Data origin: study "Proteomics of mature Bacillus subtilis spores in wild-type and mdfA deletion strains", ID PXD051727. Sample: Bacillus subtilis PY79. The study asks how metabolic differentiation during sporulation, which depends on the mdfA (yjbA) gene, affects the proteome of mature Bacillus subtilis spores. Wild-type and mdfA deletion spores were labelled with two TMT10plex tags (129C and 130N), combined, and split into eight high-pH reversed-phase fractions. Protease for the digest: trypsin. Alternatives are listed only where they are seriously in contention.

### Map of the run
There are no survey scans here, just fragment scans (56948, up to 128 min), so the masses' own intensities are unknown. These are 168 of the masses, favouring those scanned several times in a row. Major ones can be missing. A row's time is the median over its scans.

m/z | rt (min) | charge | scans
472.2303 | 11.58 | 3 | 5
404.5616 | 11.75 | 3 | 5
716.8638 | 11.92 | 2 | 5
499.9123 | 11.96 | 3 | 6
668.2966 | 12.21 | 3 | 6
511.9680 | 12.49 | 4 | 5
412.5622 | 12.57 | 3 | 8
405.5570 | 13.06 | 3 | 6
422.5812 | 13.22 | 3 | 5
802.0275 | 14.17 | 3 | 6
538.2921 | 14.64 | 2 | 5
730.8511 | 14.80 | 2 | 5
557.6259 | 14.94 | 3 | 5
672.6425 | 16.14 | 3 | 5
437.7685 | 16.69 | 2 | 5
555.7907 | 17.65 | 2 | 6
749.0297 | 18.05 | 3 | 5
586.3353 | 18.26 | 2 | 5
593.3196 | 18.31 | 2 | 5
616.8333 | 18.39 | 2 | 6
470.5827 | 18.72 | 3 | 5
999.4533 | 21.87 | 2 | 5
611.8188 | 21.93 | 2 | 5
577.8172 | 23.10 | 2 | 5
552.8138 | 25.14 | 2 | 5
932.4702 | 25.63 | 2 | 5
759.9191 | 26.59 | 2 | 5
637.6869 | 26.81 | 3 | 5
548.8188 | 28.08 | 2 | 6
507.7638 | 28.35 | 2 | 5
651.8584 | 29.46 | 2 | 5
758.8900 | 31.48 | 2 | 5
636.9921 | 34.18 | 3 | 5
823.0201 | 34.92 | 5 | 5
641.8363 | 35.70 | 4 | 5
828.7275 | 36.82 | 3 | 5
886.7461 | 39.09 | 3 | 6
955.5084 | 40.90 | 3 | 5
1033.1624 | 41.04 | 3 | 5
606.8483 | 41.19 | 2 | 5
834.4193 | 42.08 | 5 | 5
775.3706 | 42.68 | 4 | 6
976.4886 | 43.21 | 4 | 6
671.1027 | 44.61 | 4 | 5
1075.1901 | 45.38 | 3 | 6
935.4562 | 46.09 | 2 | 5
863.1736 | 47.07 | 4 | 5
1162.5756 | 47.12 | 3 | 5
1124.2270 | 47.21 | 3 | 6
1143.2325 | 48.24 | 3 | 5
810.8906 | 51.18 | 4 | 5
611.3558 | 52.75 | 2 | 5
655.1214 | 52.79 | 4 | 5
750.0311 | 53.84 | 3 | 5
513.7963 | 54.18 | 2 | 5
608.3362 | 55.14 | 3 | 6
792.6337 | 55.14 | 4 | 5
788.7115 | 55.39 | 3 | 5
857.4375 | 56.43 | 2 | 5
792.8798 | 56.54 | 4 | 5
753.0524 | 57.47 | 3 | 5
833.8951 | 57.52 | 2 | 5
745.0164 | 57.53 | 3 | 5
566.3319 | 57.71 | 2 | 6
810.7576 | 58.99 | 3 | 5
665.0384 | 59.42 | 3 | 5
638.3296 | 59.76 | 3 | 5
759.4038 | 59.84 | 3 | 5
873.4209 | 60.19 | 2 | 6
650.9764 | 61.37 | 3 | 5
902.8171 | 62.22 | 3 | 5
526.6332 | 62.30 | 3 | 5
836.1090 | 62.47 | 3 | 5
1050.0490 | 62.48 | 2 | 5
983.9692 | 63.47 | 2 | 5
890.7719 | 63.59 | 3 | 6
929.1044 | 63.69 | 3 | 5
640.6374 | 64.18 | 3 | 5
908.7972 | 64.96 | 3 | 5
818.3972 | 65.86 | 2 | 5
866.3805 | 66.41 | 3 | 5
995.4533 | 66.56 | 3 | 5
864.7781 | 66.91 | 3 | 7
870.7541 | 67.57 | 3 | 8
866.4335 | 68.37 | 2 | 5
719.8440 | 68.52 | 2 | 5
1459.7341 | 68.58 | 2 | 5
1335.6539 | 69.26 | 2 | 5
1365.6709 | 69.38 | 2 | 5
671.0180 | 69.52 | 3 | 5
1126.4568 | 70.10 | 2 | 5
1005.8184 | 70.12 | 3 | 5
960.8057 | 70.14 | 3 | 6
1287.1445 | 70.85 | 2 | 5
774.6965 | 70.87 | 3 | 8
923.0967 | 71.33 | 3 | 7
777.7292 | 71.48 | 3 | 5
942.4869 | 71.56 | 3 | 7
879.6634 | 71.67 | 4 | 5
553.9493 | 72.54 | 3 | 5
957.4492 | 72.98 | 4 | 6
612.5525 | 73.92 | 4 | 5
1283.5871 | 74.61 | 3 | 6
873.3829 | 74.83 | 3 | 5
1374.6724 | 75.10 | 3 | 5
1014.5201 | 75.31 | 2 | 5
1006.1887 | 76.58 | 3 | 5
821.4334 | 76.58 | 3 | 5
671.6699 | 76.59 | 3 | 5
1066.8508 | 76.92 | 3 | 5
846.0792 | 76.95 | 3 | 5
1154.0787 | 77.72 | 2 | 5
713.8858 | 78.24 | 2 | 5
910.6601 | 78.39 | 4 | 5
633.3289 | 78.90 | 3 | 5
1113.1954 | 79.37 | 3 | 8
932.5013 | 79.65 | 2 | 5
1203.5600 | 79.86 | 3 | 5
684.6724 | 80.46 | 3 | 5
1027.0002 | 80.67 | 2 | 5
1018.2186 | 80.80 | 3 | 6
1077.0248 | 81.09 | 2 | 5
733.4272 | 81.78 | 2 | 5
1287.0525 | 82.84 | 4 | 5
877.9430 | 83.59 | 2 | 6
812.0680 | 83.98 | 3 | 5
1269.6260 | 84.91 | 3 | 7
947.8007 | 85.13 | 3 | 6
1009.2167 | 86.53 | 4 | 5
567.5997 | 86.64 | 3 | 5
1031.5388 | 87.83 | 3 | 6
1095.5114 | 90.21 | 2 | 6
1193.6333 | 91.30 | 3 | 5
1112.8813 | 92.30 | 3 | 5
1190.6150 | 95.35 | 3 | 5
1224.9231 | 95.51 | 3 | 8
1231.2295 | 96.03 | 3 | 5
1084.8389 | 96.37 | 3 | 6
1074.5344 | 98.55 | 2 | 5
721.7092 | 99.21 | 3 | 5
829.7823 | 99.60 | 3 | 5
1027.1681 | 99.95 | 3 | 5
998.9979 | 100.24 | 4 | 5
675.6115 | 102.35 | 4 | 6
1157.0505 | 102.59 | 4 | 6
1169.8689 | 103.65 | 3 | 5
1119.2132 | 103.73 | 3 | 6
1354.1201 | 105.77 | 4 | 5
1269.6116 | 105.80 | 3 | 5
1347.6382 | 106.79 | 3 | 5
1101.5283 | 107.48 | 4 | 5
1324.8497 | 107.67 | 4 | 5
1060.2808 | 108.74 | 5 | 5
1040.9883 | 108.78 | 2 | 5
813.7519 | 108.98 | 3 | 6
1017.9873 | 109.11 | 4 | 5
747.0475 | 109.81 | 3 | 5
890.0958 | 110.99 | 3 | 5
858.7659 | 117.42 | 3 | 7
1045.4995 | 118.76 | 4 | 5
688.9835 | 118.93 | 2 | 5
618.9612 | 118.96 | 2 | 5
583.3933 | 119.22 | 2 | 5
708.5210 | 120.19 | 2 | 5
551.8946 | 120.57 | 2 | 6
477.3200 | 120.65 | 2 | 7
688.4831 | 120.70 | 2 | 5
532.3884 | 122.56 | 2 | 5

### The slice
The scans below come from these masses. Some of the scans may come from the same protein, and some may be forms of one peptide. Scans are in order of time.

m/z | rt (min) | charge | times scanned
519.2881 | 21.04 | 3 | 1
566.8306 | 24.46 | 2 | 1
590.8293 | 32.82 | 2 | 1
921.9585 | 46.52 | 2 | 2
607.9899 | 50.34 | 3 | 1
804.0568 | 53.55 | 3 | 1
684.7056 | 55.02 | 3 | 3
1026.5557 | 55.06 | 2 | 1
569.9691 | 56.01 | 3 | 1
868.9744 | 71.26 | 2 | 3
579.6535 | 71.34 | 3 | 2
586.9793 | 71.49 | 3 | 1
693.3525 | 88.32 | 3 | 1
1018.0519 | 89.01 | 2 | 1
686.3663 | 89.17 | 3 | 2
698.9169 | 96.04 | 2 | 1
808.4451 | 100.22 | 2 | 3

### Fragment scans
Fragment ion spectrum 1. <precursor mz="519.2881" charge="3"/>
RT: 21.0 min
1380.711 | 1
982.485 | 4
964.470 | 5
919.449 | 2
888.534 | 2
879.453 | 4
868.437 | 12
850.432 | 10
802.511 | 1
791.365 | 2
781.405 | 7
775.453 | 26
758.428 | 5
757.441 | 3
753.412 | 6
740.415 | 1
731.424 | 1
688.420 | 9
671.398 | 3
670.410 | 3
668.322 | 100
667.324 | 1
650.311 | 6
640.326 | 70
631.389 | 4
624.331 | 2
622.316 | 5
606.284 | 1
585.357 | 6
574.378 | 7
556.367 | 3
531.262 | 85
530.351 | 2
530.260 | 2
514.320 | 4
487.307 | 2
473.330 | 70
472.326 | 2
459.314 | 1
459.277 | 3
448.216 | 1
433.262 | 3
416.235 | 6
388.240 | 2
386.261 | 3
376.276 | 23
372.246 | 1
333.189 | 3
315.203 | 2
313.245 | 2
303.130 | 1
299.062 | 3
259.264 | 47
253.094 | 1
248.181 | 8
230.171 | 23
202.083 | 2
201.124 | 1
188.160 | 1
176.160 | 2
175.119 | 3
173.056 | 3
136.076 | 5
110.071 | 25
Match: [TMT6plex]-GEDHISNTPK[TMT6plex] [99%]
Protein: Glutamate--tRNA ligase (gltX, P22250)
Fragment assignments: 110.07: immonium H, 201.12: int. IS, 202.08: int. SN, 230.17: whole tag, 253.09: int. DH, 303.13: int. SNT, 376.28: y_1+, 388.24: a_2+, 416.24: b_2+, 473.33: y_2+, 531.26: b_3+, 556.37: y_3-H2O+, 574.38: y_3+, 640.33: a_4+, 650.31: b_4-H2O+, 668.32: b_4+, 670.41: y_4-H2O+, 671.40: y_4-NH3+, 688.42: y_4+, 753.41: a_5+, 757.44: y_5-H2O+, 758.43: y_5-NH3+, 775.45: y_5+, 781.41: b_5+, 850.43: b_6-H2O+, 868.44: b_6+, 888.53: y_6+, 964.47: b_7-H2O+, 982.49: b_7+

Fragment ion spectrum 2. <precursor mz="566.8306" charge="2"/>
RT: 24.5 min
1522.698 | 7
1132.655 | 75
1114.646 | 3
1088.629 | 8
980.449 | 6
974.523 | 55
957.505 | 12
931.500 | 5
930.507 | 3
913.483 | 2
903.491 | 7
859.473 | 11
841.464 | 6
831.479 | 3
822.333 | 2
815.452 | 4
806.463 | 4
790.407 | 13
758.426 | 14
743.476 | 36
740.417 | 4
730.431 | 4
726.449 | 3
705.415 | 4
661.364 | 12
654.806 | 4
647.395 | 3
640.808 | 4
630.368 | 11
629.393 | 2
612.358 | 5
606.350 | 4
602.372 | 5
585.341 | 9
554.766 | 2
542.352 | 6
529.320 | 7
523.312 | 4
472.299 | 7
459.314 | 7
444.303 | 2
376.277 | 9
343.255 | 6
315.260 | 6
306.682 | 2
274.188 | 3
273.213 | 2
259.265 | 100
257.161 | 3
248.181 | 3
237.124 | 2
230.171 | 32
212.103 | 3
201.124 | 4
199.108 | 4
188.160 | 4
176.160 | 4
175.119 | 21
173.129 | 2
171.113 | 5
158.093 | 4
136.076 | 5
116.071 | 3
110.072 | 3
Match: [TMT6plex]-IEGTQTVR [99%]
Protein: HTH-type transcriptional regulator KipR (kipR, P42968)
Fragment assignments: 158.09: y_1-NH3+, 175.12: y_1+, 230.17: whole tag, 257.16: y_2-NH3+, 274.19: y_2+, 315.26: a_1+, 343.26: b_1+, 444.30: a_2+, 472.30: b_2+, 529.32: b_3+, 602.37: a_4+, 612.36: b_4-H2O+, 630.37: b_4+, 661.36: y_6+, 730.43: a_5+, 740.42: b_5-H2O+, 758.43: b_5+, 790.41: y_7+, 831.48: a_6+, 841.46: b_6-H2O+, 859.47: b_6+, 1132.66: prec+

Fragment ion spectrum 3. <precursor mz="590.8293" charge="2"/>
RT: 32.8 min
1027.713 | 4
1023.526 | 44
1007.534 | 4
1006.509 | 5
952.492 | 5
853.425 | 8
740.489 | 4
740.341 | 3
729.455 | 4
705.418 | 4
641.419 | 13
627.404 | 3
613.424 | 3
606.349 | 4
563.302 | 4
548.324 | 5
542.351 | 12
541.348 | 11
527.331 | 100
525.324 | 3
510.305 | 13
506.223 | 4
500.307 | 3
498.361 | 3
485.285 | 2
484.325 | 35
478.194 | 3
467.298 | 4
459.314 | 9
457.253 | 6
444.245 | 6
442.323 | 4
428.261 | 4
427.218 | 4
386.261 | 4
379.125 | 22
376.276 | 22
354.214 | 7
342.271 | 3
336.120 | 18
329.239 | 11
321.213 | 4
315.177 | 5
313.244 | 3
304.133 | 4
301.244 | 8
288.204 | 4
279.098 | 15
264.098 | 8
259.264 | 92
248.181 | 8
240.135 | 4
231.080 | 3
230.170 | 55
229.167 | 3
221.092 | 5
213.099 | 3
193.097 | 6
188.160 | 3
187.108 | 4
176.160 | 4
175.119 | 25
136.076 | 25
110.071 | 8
Match: [TMT6plex]-VIAGGTYDR [90%]
Protein: Succinate-semialdehyde dehydrogenase [NADP(+)] (gabD, P94428)
Fragment assignments: 136.08: immonium Y, 175.12: y_1+, 230.17: whole tag, 301.24: a_1+, 329.24: b_1+, 442.32: b_2+, 627.40: b_5+

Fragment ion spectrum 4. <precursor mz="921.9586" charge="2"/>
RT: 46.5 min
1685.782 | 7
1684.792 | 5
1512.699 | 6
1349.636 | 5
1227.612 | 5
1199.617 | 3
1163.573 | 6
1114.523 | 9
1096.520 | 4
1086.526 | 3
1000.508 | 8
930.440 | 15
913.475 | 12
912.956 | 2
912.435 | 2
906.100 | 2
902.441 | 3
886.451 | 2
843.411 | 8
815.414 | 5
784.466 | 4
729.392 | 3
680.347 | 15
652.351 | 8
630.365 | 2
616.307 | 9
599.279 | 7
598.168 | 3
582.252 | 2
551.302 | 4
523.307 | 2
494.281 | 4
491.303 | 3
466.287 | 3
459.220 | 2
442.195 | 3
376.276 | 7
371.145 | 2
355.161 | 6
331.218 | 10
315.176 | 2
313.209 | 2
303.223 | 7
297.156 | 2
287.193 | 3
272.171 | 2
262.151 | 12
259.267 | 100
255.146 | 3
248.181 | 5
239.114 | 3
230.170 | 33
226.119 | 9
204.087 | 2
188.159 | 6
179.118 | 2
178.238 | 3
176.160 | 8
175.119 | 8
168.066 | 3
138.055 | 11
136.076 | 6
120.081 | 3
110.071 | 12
Match: [TMT6plex]-TYGEYSPSLPQESR [99%]
Protein: Uncharacterized transcriptional regulatory protein YvcP (yvcP, O06978)
Fragment assignments: 136.08: immonium Y, 175.12: y_1+, 230.17: whole tag, 262.15: y_2+, 303.22: a_1+, 331.22: b_1+, 355.16: int. PQE, 442.20: int. PQES, 466.29: a_2+, 494.28: b_2+, 523.31: a_3+, 551.30: b_3+, 599.28: y_5-NH3+, 616.31: y_5+, 652.35: a_4+, 680.35: b_4+, 729.39: y_6+, 815.41: a_5+, 843.41: b_5+, 902.44: a_6+, 912.44: b_6-H2O+, 912.96: prec-H2O++, 913.48: y_8+, 930.44: b_6+, 1000.51: y_9+, 1086.53: a_8+, 1096.52: b_8-H2O+, 1114.52: b_8+, 1163.57: y_10+, 1199.62: a_9+, 1227.61: b_9+, 1349.64: y_12+, 1512.70: y_13+

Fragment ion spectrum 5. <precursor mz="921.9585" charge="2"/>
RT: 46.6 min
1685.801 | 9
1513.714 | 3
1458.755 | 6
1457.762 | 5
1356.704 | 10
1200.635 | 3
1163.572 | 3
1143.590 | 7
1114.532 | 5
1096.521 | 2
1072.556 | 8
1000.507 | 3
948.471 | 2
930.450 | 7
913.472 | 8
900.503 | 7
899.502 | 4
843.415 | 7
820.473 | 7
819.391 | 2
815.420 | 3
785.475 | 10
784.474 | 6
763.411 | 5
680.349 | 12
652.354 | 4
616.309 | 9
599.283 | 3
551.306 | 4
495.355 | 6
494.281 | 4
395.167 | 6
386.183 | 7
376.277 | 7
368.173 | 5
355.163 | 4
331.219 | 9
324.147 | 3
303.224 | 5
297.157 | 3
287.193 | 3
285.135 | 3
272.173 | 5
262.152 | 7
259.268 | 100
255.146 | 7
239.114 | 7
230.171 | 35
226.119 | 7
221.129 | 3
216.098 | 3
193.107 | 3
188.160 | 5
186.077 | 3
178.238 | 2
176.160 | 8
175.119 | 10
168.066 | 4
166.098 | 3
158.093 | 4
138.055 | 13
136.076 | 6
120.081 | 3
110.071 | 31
The same precursor as scan 4 and at about the same time. The peaks in common include that scan's b_6+, b_8+, y_1+, y_2+, y_5+, y_8+, y_9+ and y_10+.
Match: [TMT6plex]-TYGEYSPSLPQESR [99%]
Protein: Uncharacterized transcriptional regulatory protein YvcP (yvcP, O06978)
Fragment assignments: 136.08: immonium Y, 158.09: y_1-NH3+, 175.12: y_1+, 230.17: whole tag, 262.15: y_2+, 303.22: a_1+, 331.22: b_1+, 355.16: int. PQE, 494.28: b_2+, 551.31: b_3+, 599.28: y_5-NH3+, 616.31: y_5+, 652.35: a_4+, 680.35: b_4+, 815.42: a_5+, 843.42: b_5+, 913.47: y_8+, 930.45: b_6+, 1000.51: y_9+, 1096.52: b_8-H2O+, 1114.53: b_8+, 1163.57: y_10+

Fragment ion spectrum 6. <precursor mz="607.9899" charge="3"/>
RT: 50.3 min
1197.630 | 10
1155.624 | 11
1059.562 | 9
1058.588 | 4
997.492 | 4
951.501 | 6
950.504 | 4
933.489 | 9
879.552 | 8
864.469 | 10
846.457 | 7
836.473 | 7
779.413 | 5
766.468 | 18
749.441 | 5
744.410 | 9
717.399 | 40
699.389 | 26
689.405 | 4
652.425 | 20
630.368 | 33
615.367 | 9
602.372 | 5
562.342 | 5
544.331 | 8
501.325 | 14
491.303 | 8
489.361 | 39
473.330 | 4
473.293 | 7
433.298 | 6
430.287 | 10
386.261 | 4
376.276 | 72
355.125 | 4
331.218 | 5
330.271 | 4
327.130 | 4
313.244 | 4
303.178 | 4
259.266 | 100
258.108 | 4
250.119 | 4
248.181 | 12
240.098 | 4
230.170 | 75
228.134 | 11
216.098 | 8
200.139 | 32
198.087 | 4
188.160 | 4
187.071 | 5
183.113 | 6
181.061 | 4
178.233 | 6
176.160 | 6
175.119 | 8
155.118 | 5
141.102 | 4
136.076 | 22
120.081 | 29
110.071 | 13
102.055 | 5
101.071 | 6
Match: NIEGGEQSQLNYLK[TMT6plex] [90%]
Protein: Glutamate--tRNA ligase (gltX, P22250)
Fragment assignments: 101.07: immonium Q, 102.06: immonium E, 136.08: immonium Y, 200.14: a_2+, 228.13: b_2+, 230.17: whole tag, 376.28: y_1+, 489.36: y_2+, 652.43: y_3+, 749.44: y_4-NH3+, 766.47: y_4+, 879.55: y_5+

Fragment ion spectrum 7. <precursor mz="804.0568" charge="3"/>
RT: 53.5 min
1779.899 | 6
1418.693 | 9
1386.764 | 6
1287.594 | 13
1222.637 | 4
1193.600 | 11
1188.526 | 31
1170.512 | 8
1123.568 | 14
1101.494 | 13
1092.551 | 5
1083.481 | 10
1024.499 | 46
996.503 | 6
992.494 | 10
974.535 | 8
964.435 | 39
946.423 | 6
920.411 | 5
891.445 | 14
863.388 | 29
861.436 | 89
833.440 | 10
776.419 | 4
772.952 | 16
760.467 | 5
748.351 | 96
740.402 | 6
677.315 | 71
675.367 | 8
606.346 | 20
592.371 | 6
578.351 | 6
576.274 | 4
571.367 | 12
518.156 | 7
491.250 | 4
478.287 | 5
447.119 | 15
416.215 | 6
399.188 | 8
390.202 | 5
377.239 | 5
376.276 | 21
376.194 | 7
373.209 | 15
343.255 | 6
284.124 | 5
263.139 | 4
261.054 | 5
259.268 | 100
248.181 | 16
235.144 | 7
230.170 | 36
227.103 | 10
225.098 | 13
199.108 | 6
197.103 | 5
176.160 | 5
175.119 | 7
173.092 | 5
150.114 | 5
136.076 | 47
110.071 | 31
Match: [TMT6plex]-C[Carbamidomethyl]TADAIYVVSHTGETAENSR [98%]
Protein: Uncharacterized protein YtzL (ytzL, C0H3Q2)
Fragment assignments: 110.07: immonium H, 136.08: immonium Y, 173.09: int. TA, 175.12: y_1+, 197.10: int. SH-CO, 225.10: int. SH, 230.17: whole tag, 235.14: int. YV-CO, 263.14: int. YV, 376.19: y_3+, 390.20: b_1+, 491.25: b_2+, 576.27: y_5+, 677.32: b_4+, 748.35: b_5+, 833.44: a_6+, 861.44: b_6+, 863.39: y_8+, 946.42: y_9-H2O+, 964.44: y_9+, 996.50: a_7+, 1024.50: b_7+, 1083.48: y_10-H2O+, 1101.49: y_10+, 1123.57: b_8+, 1170.51: y_11-H2O+, 1188.53: y_11+, 1222.64: b_9+, 1287.59: y_12+

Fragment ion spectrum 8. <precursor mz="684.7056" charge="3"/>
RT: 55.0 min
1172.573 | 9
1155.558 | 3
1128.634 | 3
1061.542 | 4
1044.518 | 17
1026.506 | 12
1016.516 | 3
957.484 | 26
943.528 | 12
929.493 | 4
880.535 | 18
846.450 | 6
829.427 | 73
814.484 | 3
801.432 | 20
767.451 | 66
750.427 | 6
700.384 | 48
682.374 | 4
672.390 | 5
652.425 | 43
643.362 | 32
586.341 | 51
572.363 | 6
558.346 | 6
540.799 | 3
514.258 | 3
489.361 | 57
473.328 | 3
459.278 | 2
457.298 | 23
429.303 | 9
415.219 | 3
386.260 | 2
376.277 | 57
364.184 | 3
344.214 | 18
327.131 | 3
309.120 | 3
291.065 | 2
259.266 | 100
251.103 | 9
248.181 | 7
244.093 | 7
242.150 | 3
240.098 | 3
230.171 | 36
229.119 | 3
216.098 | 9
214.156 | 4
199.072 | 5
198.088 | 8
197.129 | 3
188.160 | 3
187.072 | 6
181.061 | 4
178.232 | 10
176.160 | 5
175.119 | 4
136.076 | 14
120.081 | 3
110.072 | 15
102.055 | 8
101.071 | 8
Against scan 6, this peptide measures about 230.15 Da heavier. Recurring here: scan 6's y_1+, y_2+ and y_3+.
Match: [TMT6plex]-NIEGGEQSQLN[Deamidated]YLK[TMT6plex] [99%]
Protein: Glutamate--tRNA ligase (gltX, P22250)
Fragment assignments: 101.07: immonium Q, 102.06: immonium E, 136.08: immonium Y, 187.07: int. EG, 198.09: int. QS-H2O, 214.16: int. QL-CO, 216.10: int. QS, 229.12: int. LN[Deamidated], 230.17: whole tag, 242.15: int. QL, 244.09: int. EGG, 344.21: b_1+, 376.28: y_1+, 429.30: a_2+, 457.30: b_2+, 489.36: y_2+, 558.35: a_3+, 586.34: b_3+, 643.36: b_4+, 652.43: y_3+, 672.39: a_5+, 682.37: b_5-H2O+, 700.38: b_5+, 750.43: y_4-NH3+, 767.45: y_4+, 801.43: a_6+, 829.43: b_6+, 880.54: y_5+, 929.49: a_7+, 957.48: b_7+, 1016.52: a_8+, 1026.51: b_8-H2O+, 1044.52: b_8+, 1155.56: b_9-NH3+, 1172.57: b_9+

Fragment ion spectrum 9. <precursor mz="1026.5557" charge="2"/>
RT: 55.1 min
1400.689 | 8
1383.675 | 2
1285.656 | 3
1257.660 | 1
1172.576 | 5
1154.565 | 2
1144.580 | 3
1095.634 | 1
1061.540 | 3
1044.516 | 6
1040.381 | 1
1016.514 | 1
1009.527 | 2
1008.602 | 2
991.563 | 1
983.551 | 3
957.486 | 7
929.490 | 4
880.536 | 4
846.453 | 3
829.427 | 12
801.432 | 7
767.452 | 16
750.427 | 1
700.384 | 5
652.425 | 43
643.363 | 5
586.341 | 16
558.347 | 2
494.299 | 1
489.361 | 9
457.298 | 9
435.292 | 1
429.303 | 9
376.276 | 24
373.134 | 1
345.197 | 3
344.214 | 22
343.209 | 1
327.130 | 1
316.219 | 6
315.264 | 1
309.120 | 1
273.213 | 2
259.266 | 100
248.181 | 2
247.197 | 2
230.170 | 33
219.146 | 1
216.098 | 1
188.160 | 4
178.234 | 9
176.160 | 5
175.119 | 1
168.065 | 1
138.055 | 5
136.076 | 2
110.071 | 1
The same neutral mass as scan 8, at another charge and at about the same time. The peaks in common include that scan's b_7+, b_8+, b_9+, y_1+, y_2+, y_3+, y_4+ and y_5+.
Match: [TMT6plex]-NIEGGEQSQLN[Deamidated]YLK[TMT6plex] [99%]
Protein: Glutamate--tRNA ligase (gltX, P22250)
Fragment assignments: 136.08: immonium Y, 216.10: int. QS, 230.17: whole tag, 316.22: a_1+, 344.21: b_1+, 373.13: int. EGGE, 376.28: y_1+, 429.30: a_2+, 457.30: b_2+, 489.36: y_2+, 558.35: a_3+, 586.34: b_3+, 643.36: b_4+, 652.43: y_3+, 700.38: b_5+, 750.43: y_4-NH3+, 767.45: y_4+, 801.43: a_6+, 829.43: b_6+, 880.54: y_5+, 929.49: a_7+, 957.49: b_7+, 991.56: y_6-NH3+, 1008.60: y_6+, 1044.52: b_8+, 1095.63: y_7+, 1144.58: a_9+, 1154.57: b_9-H2O+, 1172.58: b_9+, 1257.66: a_10+, 1285.66: b_10+, 1400.69: b_11+

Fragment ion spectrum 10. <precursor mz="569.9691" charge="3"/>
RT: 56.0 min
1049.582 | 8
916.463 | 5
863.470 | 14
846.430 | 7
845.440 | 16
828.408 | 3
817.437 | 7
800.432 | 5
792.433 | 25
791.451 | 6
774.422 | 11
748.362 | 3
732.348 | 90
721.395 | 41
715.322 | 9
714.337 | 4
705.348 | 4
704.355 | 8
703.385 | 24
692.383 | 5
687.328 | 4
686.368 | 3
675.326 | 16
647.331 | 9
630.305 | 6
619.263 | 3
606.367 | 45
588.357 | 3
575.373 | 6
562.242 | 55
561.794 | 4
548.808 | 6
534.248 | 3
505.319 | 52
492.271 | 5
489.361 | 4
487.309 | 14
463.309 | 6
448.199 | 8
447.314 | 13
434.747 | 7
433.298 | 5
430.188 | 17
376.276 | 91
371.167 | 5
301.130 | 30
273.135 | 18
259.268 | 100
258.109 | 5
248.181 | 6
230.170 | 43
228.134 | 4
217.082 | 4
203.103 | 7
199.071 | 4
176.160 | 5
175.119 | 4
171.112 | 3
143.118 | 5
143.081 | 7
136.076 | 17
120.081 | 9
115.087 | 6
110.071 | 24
Match: HYFNIGIAADTEK[TMT6plex] [99%]
Protein: Dihydrolipoyllysine-residue acetyltransferase component of pyruvate dehydrogenase complex (pdhC, P21883)
Fragment assignments: 110.07: immonium H, 115.09: int. AA-CO, 120.08: immonium F, 136.08: immonium Y, 143.08: int. AA, 143.12: int. IG-CO, 171.11: int. IG, 199.07: int. DT-H2O, 217.08: int. DT, 228.13: int. NI, 230.17: whole tag, 258.11: int. AAD, 273.14: a_2+, 301.13: b_2+, 376.28: y_1+, 430.19: b_3-H2O+, 448.20: b_3+, 487.31: y_2-H2O+, 505.32: y_2+, 534.25: a_4+, 562.24: b_4+, 588.36: y_3-H2O+, 606.37: y_3+, 647.33: a_5+, 675.33: b_5+, 703.39: y_4-H2O+, 704.36: a_6+, 714.34: b_6-H2O+, 715.32: b_6-NH3+, 721.40: y_4+, 732.35: b_6+, 774.42: y_5-H2O+, 792.43: y_5+, 817.44: a_7+, 828.41: b_7-NH3+, 845.44: b_7+, 863.47: y_6+, 916.46: b_8+

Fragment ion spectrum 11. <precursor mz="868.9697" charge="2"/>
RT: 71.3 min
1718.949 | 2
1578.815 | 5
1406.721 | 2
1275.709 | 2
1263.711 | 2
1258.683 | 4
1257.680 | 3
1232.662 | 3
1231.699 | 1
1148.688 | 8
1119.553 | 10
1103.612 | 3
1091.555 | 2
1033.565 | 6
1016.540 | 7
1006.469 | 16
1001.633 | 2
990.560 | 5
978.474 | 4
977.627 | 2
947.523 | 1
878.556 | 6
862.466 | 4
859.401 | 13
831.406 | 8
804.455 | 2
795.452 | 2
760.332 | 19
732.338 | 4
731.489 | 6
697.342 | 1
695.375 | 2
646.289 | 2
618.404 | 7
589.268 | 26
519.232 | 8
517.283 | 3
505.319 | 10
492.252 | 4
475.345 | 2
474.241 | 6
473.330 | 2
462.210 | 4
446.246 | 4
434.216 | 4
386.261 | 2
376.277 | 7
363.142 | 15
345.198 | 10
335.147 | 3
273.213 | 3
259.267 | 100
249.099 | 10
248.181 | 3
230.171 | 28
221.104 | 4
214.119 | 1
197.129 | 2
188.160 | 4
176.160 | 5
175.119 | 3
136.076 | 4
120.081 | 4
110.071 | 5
Match: [TMT6plex]-DEDGNVFLLK[TMT6plex]E [90%]
Protein: Uncharacterized protein YetH (yetH, O31535)
Fragment assignments: 120.08: immonium F, 230.17: whole tag, 345.20: b_1+, 446.25: a_2+, 474.24: b_2+, 505.32: y_2+, 589.27: b_3+, 618.40: y_3+, 646.29: b_4+, 731.49: y_4+, 732.34: a_5+, 760.33: b_5+, 795.45: b_10++, 831.41: a_6+, 859.40: b_6+, 878.56: y_5+, 977.63: y_6+, 978.47: a_7+, 1006.47: b_7+, 1091.56: a_8+, 1119.55: b_8+, 1148.69: y_8+, 1263.71: y_9+

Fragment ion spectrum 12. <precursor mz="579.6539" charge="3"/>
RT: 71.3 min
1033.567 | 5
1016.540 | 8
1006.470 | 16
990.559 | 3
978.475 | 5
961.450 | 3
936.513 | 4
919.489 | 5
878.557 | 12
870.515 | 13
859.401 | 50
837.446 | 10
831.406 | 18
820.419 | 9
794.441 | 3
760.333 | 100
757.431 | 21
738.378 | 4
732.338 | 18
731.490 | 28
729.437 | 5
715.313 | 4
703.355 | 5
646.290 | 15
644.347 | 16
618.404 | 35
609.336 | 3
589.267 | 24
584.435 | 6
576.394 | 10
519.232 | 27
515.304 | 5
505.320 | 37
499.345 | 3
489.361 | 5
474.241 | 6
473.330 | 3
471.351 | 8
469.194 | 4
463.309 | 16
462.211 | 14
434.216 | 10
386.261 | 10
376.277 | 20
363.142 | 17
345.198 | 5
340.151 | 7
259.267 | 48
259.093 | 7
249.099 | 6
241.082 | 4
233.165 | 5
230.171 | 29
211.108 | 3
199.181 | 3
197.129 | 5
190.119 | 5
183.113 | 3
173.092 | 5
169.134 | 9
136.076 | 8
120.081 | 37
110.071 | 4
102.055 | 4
The same neutral mass as scan 11, in a different charge state and at about the same time. The peaks in common include that scan's b_4+, b_5+, b_6+, b_7+, y_2+, y_3+, y_4+ and y_5+.
Match: [TMT6plex]-DEDGNVFLLK[TMT6plex]E [99%]
Protein: Uncharacterized protein YetH (yetH, O31535)
Fragment assignments: 102.06: immonium E, 120.08: immonium F, 230.17: whole tag, 345.20: b_1+, 471.35: int. LK[TMT6plex], 474.24: b_2+, 505.32: y_2+, 584.44: int. LLK[TMT6plex], 589.27: b_3+, 618.40: y_3+, 646.29: b_4+, 731.49: y_4+, 732.34: a_5+, 760.33: b_5+, 831.41: a_6+, 859.40: b_6+, 878.56: y_5+, 978.48: a_7+, 1006.47: b_7+

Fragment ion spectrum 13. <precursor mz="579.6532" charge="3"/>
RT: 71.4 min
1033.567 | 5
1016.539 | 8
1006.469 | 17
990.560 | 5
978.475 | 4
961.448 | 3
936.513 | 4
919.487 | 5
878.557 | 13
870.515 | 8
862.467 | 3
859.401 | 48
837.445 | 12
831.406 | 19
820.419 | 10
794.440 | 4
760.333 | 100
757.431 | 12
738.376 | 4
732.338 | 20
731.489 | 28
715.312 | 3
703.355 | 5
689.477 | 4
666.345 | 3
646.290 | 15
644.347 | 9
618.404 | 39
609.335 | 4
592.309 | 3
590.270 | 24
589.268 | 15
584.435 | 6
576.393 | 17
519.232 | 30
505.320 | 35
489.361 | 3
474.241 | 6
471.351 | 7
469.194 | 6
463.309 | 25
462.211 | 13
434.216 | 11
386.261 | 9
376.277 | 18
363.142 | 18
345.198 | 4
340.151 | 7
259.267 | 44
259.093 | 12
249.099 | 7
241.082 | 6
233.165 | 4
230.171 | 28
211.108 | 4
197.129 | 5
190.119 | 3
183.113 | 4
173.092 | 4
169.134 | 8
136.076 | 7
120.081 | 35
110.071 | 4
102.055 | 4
The same precursor as scan 12 and at about the same time. Recurring here: that scan's b_4+, b_5+, b_6+, b_7+, y_2+, y_3+, y_4+ and y_5+.
Match: [TMT6plex]-DEDGNVFLLK[TMT6plex]E [99%]
Protein: Uncharacterized protein YetH (yetH, O31535)
Fragment assignments: 102.06: immonium E, 120.08: immonium F, 230.17: whole tag, 345.20: b_1+, 471.35: int. LK[TMT6plex], 474.24: b_2+, 505.32: y_2+, 584.44: int. LLK[TMT6plex], 589.27: b_3+, 618.40: y_3+, 646.29: b_4+, 731.49: y_4+, 732.34: a_5+, 760.33: b_5+, 831.41: a_6+, 859.40: b_6+, 878.56: y_5+, 978.48: a_7+, 1006.47: b_7+

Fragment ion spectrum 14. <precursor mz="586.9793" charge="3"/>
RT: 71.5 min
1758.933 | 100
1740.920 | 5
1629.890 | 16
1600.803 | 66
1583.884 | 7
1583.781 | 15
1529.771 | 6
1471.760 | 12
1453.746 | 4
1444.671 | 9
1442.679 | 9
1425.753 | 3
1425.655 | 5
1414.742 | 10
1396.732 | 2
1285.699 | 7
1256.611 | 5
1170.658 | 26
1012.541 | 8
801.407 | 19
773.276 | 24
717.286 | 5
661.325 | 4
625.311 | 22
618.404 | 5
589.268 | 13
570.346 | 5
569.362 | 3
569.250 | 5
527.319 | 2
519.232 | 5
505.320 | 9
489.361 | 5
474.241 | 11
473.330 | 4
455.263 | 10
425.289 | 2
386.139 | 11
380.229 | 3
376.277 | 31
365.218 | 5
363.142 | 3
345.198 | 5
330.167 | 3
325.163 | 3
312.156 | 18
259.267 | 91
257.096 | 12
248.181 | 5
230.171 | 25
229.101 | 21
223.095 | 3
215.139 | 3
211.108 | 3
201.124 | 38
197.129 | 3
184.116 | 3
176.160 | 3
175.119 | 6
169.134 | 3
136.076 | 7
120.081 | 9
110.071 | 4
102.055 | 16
Match: no peptide assigned

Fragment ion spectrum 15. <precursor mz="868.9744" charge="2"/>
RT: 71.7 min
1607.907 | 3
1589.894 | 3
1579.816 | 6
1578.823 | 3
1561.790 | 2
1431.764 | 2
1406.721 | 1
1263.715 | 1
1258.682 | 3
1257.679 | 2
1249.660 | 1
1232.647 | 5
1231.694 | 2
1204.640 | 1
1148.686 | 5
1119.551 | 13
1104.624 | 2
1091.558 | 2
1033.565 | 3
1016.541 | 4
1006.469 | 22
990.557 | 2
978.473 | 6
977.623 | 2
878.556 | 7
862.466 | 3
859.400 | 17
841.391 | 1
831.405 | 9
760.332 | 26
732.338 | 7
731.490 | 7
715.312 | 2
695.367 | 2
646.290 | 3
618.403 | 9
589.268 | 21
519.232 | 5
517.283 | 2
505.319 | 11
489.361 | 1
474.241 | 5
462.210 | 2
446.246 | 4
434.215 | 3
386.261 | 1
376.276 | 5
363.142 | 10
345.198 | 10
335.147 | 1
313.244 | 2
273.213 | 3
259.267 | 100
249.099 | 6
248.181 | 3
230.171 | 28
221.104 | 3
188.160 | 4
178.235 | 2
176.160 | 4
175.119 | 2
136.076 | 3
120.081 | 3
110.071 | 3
Same neutral mass as scan 13, in a different charge state and at about the same time. Recurring here: scan 13's b_4+, b_5+, b_6+, b_7+, y_2+, y_3+, y_4+ and y_5+.
Match: [TMT6plex]-DEDGNVFLLK[TMT6plex]E [99%]
Protein: Uncharacterized protein YetH (yetH, O31535)
Fragment assignments: 120.08: immonium F, 230.17: whole tag, 345.20: b_1+, 446.25: a_2+, 474.24: b_2+, 505.32: y_2+, 589.27: b_3+, 618.40: y_3+, 646.29: b_4+, 731.49: y_4+, 732.34: a_5+, 760.33: b_5+, 831.41: a_6+, 841.39: b_6-H2O+, 859.40: b_6+, 878.56: y_5+, 977.62: y_6+, 978.47: a_7+, 1006.47: b_7+, 1091.56: a_8+, 1119.55: b_8+, 1148.69: y_8+, 1204.64: a_9+, 1232.65: b_9+, 1263.72: y_9+, 1589.89: b_10+

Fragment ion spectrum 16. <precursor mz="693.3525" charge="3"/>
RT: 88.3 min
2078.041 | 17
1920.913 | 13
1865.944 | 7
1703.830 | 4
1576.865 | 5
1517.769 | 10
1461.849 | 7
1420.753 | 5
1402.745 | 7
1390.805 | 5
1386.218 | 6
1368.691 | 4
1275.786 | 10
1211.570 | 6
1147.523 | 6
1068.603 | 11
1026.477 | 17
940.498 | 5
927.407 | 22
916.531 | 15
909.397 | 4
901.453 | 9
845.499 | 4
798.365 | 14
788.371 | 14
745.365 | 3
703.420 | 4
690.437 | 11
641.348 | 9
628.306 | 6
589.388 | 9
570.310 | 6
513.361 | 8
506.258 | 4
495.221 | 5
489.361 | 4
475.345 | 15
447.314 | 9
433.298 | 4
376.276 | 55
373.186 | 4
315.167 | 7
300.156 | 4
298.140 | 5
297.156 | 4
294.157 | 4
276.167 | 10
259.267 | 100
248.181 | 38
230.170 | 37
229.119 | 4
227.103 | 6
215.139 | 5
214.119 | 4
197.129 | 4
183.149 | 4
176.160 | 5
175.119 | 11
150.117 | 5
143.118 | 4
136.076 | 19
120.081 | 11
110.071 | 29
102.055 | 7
Match: unassigned

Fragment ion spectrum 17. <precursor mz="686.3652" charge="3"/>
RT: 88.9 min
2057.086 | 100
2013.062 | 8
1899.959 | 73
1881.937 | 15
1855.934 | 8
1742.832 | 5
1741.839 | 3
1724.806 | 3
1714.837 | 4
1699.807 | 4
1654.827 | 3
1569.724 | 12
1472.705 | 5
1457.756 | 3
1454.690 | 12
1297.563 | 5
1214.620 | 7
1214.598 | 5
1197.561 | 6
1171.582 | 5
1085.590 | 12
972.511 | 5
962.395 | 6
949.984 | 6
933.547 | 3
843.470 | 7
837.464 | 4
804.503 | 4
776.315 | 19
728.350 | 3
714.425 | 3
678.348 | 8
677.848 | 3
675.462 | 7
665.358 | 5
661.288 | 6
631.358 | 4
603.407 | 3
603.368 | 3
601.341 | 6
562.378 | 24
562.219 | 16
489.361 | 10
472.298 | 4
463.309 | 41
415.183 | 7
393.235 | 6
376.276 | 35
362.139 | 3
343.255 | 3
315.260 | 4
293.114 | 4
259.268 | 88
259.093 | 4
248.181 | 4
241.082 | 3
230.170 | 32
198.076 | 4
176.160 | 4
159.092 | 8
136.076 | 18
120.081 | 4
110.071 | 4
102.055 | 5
Match: [TMT6plex]-LEELEEFTPDNIK[TMT6plex], carrying a sodium ion in place of a proton (+21.982 Da) at an undetermined site [90%]
Protein: Glutamate--tRNA ligase (gltX, P22250)
Fragment assignments: 102.06: immonium E, 120.08: immonium F, 230.17: whole tag, 315.26: a_1+, 343.26: b_1+, 376.28: y_1+, 472.30: b_2+, 489.36: y_2+, 601.34: b_3+, 603.41: y_3+, 714.43: b_4+, 837.46: y_5+, 843.47: b_5+, 972.51: b_6+, 1085.59: y_7+, 1214.62: y_8+, 1454.69: b_10+, 1714.84: y_12+, 2057.09: prec+

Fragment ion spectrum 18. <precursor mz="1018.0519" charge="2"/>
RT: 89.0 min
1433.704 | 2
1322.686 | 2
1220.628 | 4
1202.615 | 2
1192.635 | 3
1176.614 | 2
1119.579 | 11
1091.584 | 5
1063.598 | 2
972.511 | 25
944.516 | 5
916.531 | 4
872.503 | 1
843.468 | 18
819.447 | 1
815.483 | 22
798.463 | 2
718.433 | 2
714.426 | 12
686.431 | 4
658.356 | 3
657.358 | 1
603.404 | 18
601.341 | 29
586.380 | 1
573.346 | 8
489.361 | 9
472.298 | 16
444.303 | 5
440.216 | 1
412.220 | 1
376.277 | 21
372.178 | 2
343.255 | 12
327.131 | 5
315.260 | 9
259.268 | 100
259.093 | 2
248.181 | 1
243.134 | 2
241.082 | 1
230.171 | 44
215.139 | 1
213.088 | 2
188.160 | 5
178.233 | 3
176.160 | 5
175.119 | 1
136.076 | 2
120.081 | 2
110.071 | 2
Compared with scan 17, this peptide measures about 21.98 Da lighter. The peaks in common include scan 17's b_2+, b_3+, b_4+, b_5+, b_6+, y_1+, y_2+ and y_3+. Shifted by that mass: that scan's y_5+ to 815.48, y_7+ to 1063.60, y_8+ to 1192.64.
Match: [TMT6plex]-LEELEEFTPDNIK[TMT6plex] [99%]
Protein: Glutamate--tRNA ligase (gltX, P22250)
Fragment assignments: 120.08: immonium F, 213.09: int. PD, 215.14: int. EL-CO, 230.17: whole tag, 241.08: int. EE-H2O, 243.13: int. EL, 259.09: int. EE, 315.26: a_1+, 327.13: int. PDN, 343.26: b_1+, 372.18: int. EEL, 376.28: y_1+, 440.22: int. PDNI, 444.30: a_2+, 472.30: b_2+, 489.36: y_2+, 573.35: a_3+, 586.38: y_3-NH3+, 601.34: b_3+, 603.40: y_3+, 686.43: a_4+, 714.43: b_4+, 718.43: y_4+, 798.46: y_5-NH3+, 815.48: y_5+, 843.47: b_5+, 916.53: y_6+, 944.52: a_6+, 972.51: b_6+, 1063.60: y_7+, 1091.58: a_7+, 1119.58: b_7+, 1192.64: y_8+, 1202.62: b_8-H2O+, 1220.63: b_8+

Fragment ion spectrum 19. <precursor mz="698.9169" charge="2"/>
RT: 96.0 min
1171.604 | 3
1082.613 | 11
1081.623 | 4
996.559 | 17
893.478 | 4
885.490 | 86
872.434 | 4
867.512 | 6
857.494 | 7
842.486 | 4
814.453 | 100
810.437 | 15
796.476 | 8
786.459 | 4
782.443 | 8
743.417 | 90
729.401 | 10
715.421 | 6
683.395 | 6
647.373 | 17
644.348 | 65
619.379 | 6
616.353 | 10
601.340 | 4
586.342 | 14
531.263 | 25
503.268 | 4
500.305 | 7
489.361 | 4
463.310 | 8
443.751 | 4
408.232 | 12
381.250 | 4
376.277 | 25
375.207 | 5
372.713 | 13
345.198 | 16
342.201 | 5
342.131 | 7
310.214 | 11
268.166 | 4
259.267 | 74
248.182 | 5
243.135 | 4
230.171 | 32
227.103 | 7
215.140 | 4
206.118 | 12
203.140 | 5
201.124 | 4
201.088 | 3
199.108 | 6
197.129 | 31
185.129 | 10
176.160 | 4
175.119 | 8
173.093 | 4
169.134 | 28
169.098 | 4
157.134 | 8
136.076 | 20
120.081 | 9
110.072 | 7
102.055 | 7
Match: [TMT6plex]-DGEIVAAPVLAL [99%]
Protein: Dihydrolipoyllysine-residue acetyltransferase component of pyruvate dehydrogenase complex (pdhC, P21883)
Fragment assignments: 102.06: immonium E, 169.10: int. AP, 169.13: int. PV-CO, 185.13: y_2-H2O+, 197.13: int. PV, 203.14: y_2+, 215.14: int. EI-CO, 230.17: whole tag, 243.14: int. EI, 268.17: int. APV, 310.21: int. PVL, 342.20: int. EIV, 345.20: b_1+, 381.25: int. APVL, 503.27: a_3+, 531.26: b_3+, 616.35: a_4+, 644.35: b_4+, 715.42: a_5+, 743.42: b_5+, 786.46: a_6+, 814.45: b_6+, 857.49: a_7+, 885.49: b_7+, 1081.62: b_9+

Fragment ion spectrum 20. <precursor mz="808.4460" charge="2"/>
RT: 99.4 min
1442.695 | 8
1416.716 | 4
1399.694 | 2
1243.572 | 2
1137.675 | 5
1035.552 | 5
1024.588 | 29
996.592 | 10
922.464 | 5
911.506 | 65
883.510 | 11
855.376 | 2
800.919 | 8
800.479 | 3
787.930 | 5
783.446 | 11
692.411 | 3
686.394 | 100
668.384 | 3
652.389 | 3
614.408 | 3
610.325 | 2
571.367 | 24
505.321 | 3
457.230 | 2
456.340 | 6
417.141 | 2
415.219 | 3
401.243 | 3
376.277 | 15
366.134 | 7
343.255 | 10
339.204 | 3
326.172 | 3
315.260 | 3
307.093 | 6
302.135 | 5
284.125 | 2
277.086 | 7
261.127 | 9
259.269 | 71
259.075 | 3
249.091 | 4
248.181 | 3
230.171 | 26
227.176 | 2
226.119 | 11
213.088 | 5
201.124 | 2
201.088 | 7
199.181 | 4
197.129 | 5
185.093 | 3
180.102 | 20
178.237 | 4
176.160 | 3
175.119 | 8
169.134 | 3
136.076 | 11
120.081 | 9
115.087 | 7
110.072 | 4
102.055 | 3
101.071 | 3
Match: [TMT6plex]-LLN[Deamidated]DPQLILM[Oxidation]EA [99%]
Protein: Dihydrolipoyllysine-residue acetyltransferase component of pyruvate dehydrogenase complex (pdhC, P21883)
Fragment assignments: 101.07: immonium Q, 102.06: immonium E, 185.09: int. DP-CO, 199.18: int. LI-CO, 201.09: y_2-H2O+, 213.09: int. DP, 226.12: int. PQ, 227.18: int. LI, 230.17: whole tag, 249.09: int. M[Oxidation]E-CO, 259.08: int. M[Oxidation]E-H2O, 261.13: int. LM[Oxidation], 277.09: int. M[Oxidation]E, 302.14: y_3-CH4SO+, 315.26: a_1+, 339.20: int. PQL, 343.26: b_1+, 366.13: y_3+, 415.22: y_4-CH4SO+, 456.34: b_2+, 571.37: b_3+, 668.38: b_4-H2O+, 686.39: b_4+, 783.45: b_5+, 883.51: a_6+, 911.51: b_6+, 996.59: a_7+, 1024.59: b_7+, 1137.68: b_8+

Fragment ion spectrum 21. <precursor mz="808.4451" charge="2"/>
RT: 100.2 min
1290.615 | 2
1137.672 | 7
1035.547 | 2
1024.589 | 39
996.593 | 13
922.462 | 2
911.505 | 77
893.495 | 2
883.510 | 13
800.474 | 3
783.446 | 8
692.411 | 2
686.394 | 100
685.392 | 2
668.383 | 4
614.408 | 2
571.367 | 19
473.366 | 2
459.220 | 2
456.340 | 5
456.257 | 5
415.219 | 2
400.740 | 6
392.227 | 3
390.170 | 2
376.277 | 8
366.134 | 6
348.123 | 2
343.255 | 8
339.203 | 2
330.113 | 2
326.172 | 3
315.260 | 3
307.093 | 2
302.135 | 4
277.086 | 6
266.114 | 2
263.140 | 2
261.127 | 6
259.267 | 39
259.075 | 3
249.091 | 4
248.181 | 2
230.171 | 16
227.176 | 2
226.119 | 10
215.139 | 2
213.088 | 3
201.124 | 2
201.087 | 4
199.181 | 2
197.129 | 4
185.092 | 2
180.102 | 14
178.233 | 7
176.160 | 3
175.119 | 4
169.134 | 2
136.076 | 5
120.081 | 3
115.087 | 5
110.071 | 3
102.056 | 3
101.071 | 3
Same precursor as scan 20. The peaks in common include scan 20's b_2+, b_3+, b_4+, b_5+, b_6+, b_7+, b_8+ and y_3+.
Match: [TMT6plex]-LLN[Deamidated]DPQLILM[Oxidation]EA [99%]
Protein: Dihydrolipoyllysine-residue acetyltransferase component of pyruvate dehydrogenase complex (pdhC, P21883)
Fragment assignments: 101.07: immonium Q, 102.06: immonium E, 185.09: int. DP-CO, 199.18: int. LI-CO, 201.09: y_2-H2O+, 213.09: int. DP, 226.12: int. PQ, 227.18: int. LI, 230.17: whole tag, 249.09: int. M[Oxidation]E-CO, 259.08: int. M[Oxidation]E-H2O, 261.13: int. LM[Oxidation], 277.09: int. M[Oxidation]E, 302.14: y_3-CH4SO+, 315.26: a_1+, 339.20: int. PQL, 343.26: b_1+, 348.12: y_3-H2O+, 366.13: y_3+, 390.17: int. LM[Oxidation]E, 415.22: y_4-CH4SO+, 456.34: b_2+, 571.37: b_3+, 668.38: b_4-H2O+, 686.39: b_4+, 783.45: b_5+, 883.51: a_6+, 893.50: b_6-H2O+, 911.51: b_6+, 996.59: a_7+, 1024.59: b_7+, 1137.67: b_8+

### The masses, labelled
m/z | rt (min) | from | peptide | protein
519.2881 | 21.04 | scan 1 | [TMT6plex]-GEDHISNTPK[TMT6plex] | gltX
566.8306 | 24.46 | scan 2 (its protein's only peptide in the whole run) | [TMT6plex]-IEGTQTVR | kipR (rests on one peptide)
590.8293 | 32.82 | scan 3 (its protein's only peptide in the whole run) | [TMT6plex]-VIAGGTYDR | gabD (rests on one peptide)
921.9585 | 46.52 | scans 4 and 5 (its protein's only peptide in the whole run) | [TMT6plex]-TYGEYSPSLPQESR | yvcP (rests on one peptide)
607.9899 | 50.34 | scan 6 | NIEGGEQSQLNYLK[TMT6plex] | gltX
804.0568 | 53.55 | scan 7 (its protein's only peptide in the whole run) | [TMT6plex]-C[Carbamidomethyl]TADAIYVVSHTGETAENSR | ytzL (rests on one peptide)
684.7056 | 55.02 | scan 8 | [TMT6plex]-NIEGGEQSQLN[Deamidated]YLK[TMT6plex] | gltX
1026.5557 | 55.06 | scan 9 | [TMT6plex]-NIEGGEQSQLN[Deamidated]YLK[TMT6plex] | gltX
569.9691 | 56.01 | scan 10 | HYFNIGIAADTEK[TMT6plex] | pdhC
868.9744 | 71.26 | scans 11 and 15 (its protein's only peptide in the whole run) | [TMT6plex]-DEDGNVFLLK[TMT6plex]E | yetH (rests on one peptide)
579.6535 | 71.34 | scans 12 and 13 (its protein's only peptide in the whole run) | [TMT6plex]-DEDGNVFLLK[TMT6plex]E | yetH (rests on one peptide)
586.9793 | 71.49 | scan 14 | unassigned | -
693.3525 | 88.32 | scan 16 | unassigned | -
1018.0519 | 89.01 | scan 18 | [TMT6plex]-LEELEEFTPDNIK[TMT6plex] | gltX
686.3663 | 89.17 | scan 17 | [TMT6plex]-LEELEEFTPDNIK[TMT6plex] with a sodium ion in place of a proton (+21.982 Da) (unlocalised) | gltX
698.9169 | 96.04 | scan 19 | [TMT6plex]-DGEIVAAPVLAL | pdhC
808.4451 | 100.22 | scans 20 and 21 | [TMT6plex]-LLN[Deamidated]DPQLILM[Oxidation]EA | pdhC

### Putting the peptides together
- Scans 1, 6, 8, 9, 17 and 18: 3 peptides of Glutamate--tRNA ligase (gltX, P22250). These scans cover residues 51-64, 215-224 and 418-430 of its 483 residues.
- Scans 10, 19, 20 and 21: 3 peptides of Dihydrolipoyllysine-residue acetyltransferase component of pyruvate dehydrogenase complex (pdhC, P21883). These scans cover residues 302-314, 396-407 and 431-442 of its 442 residues.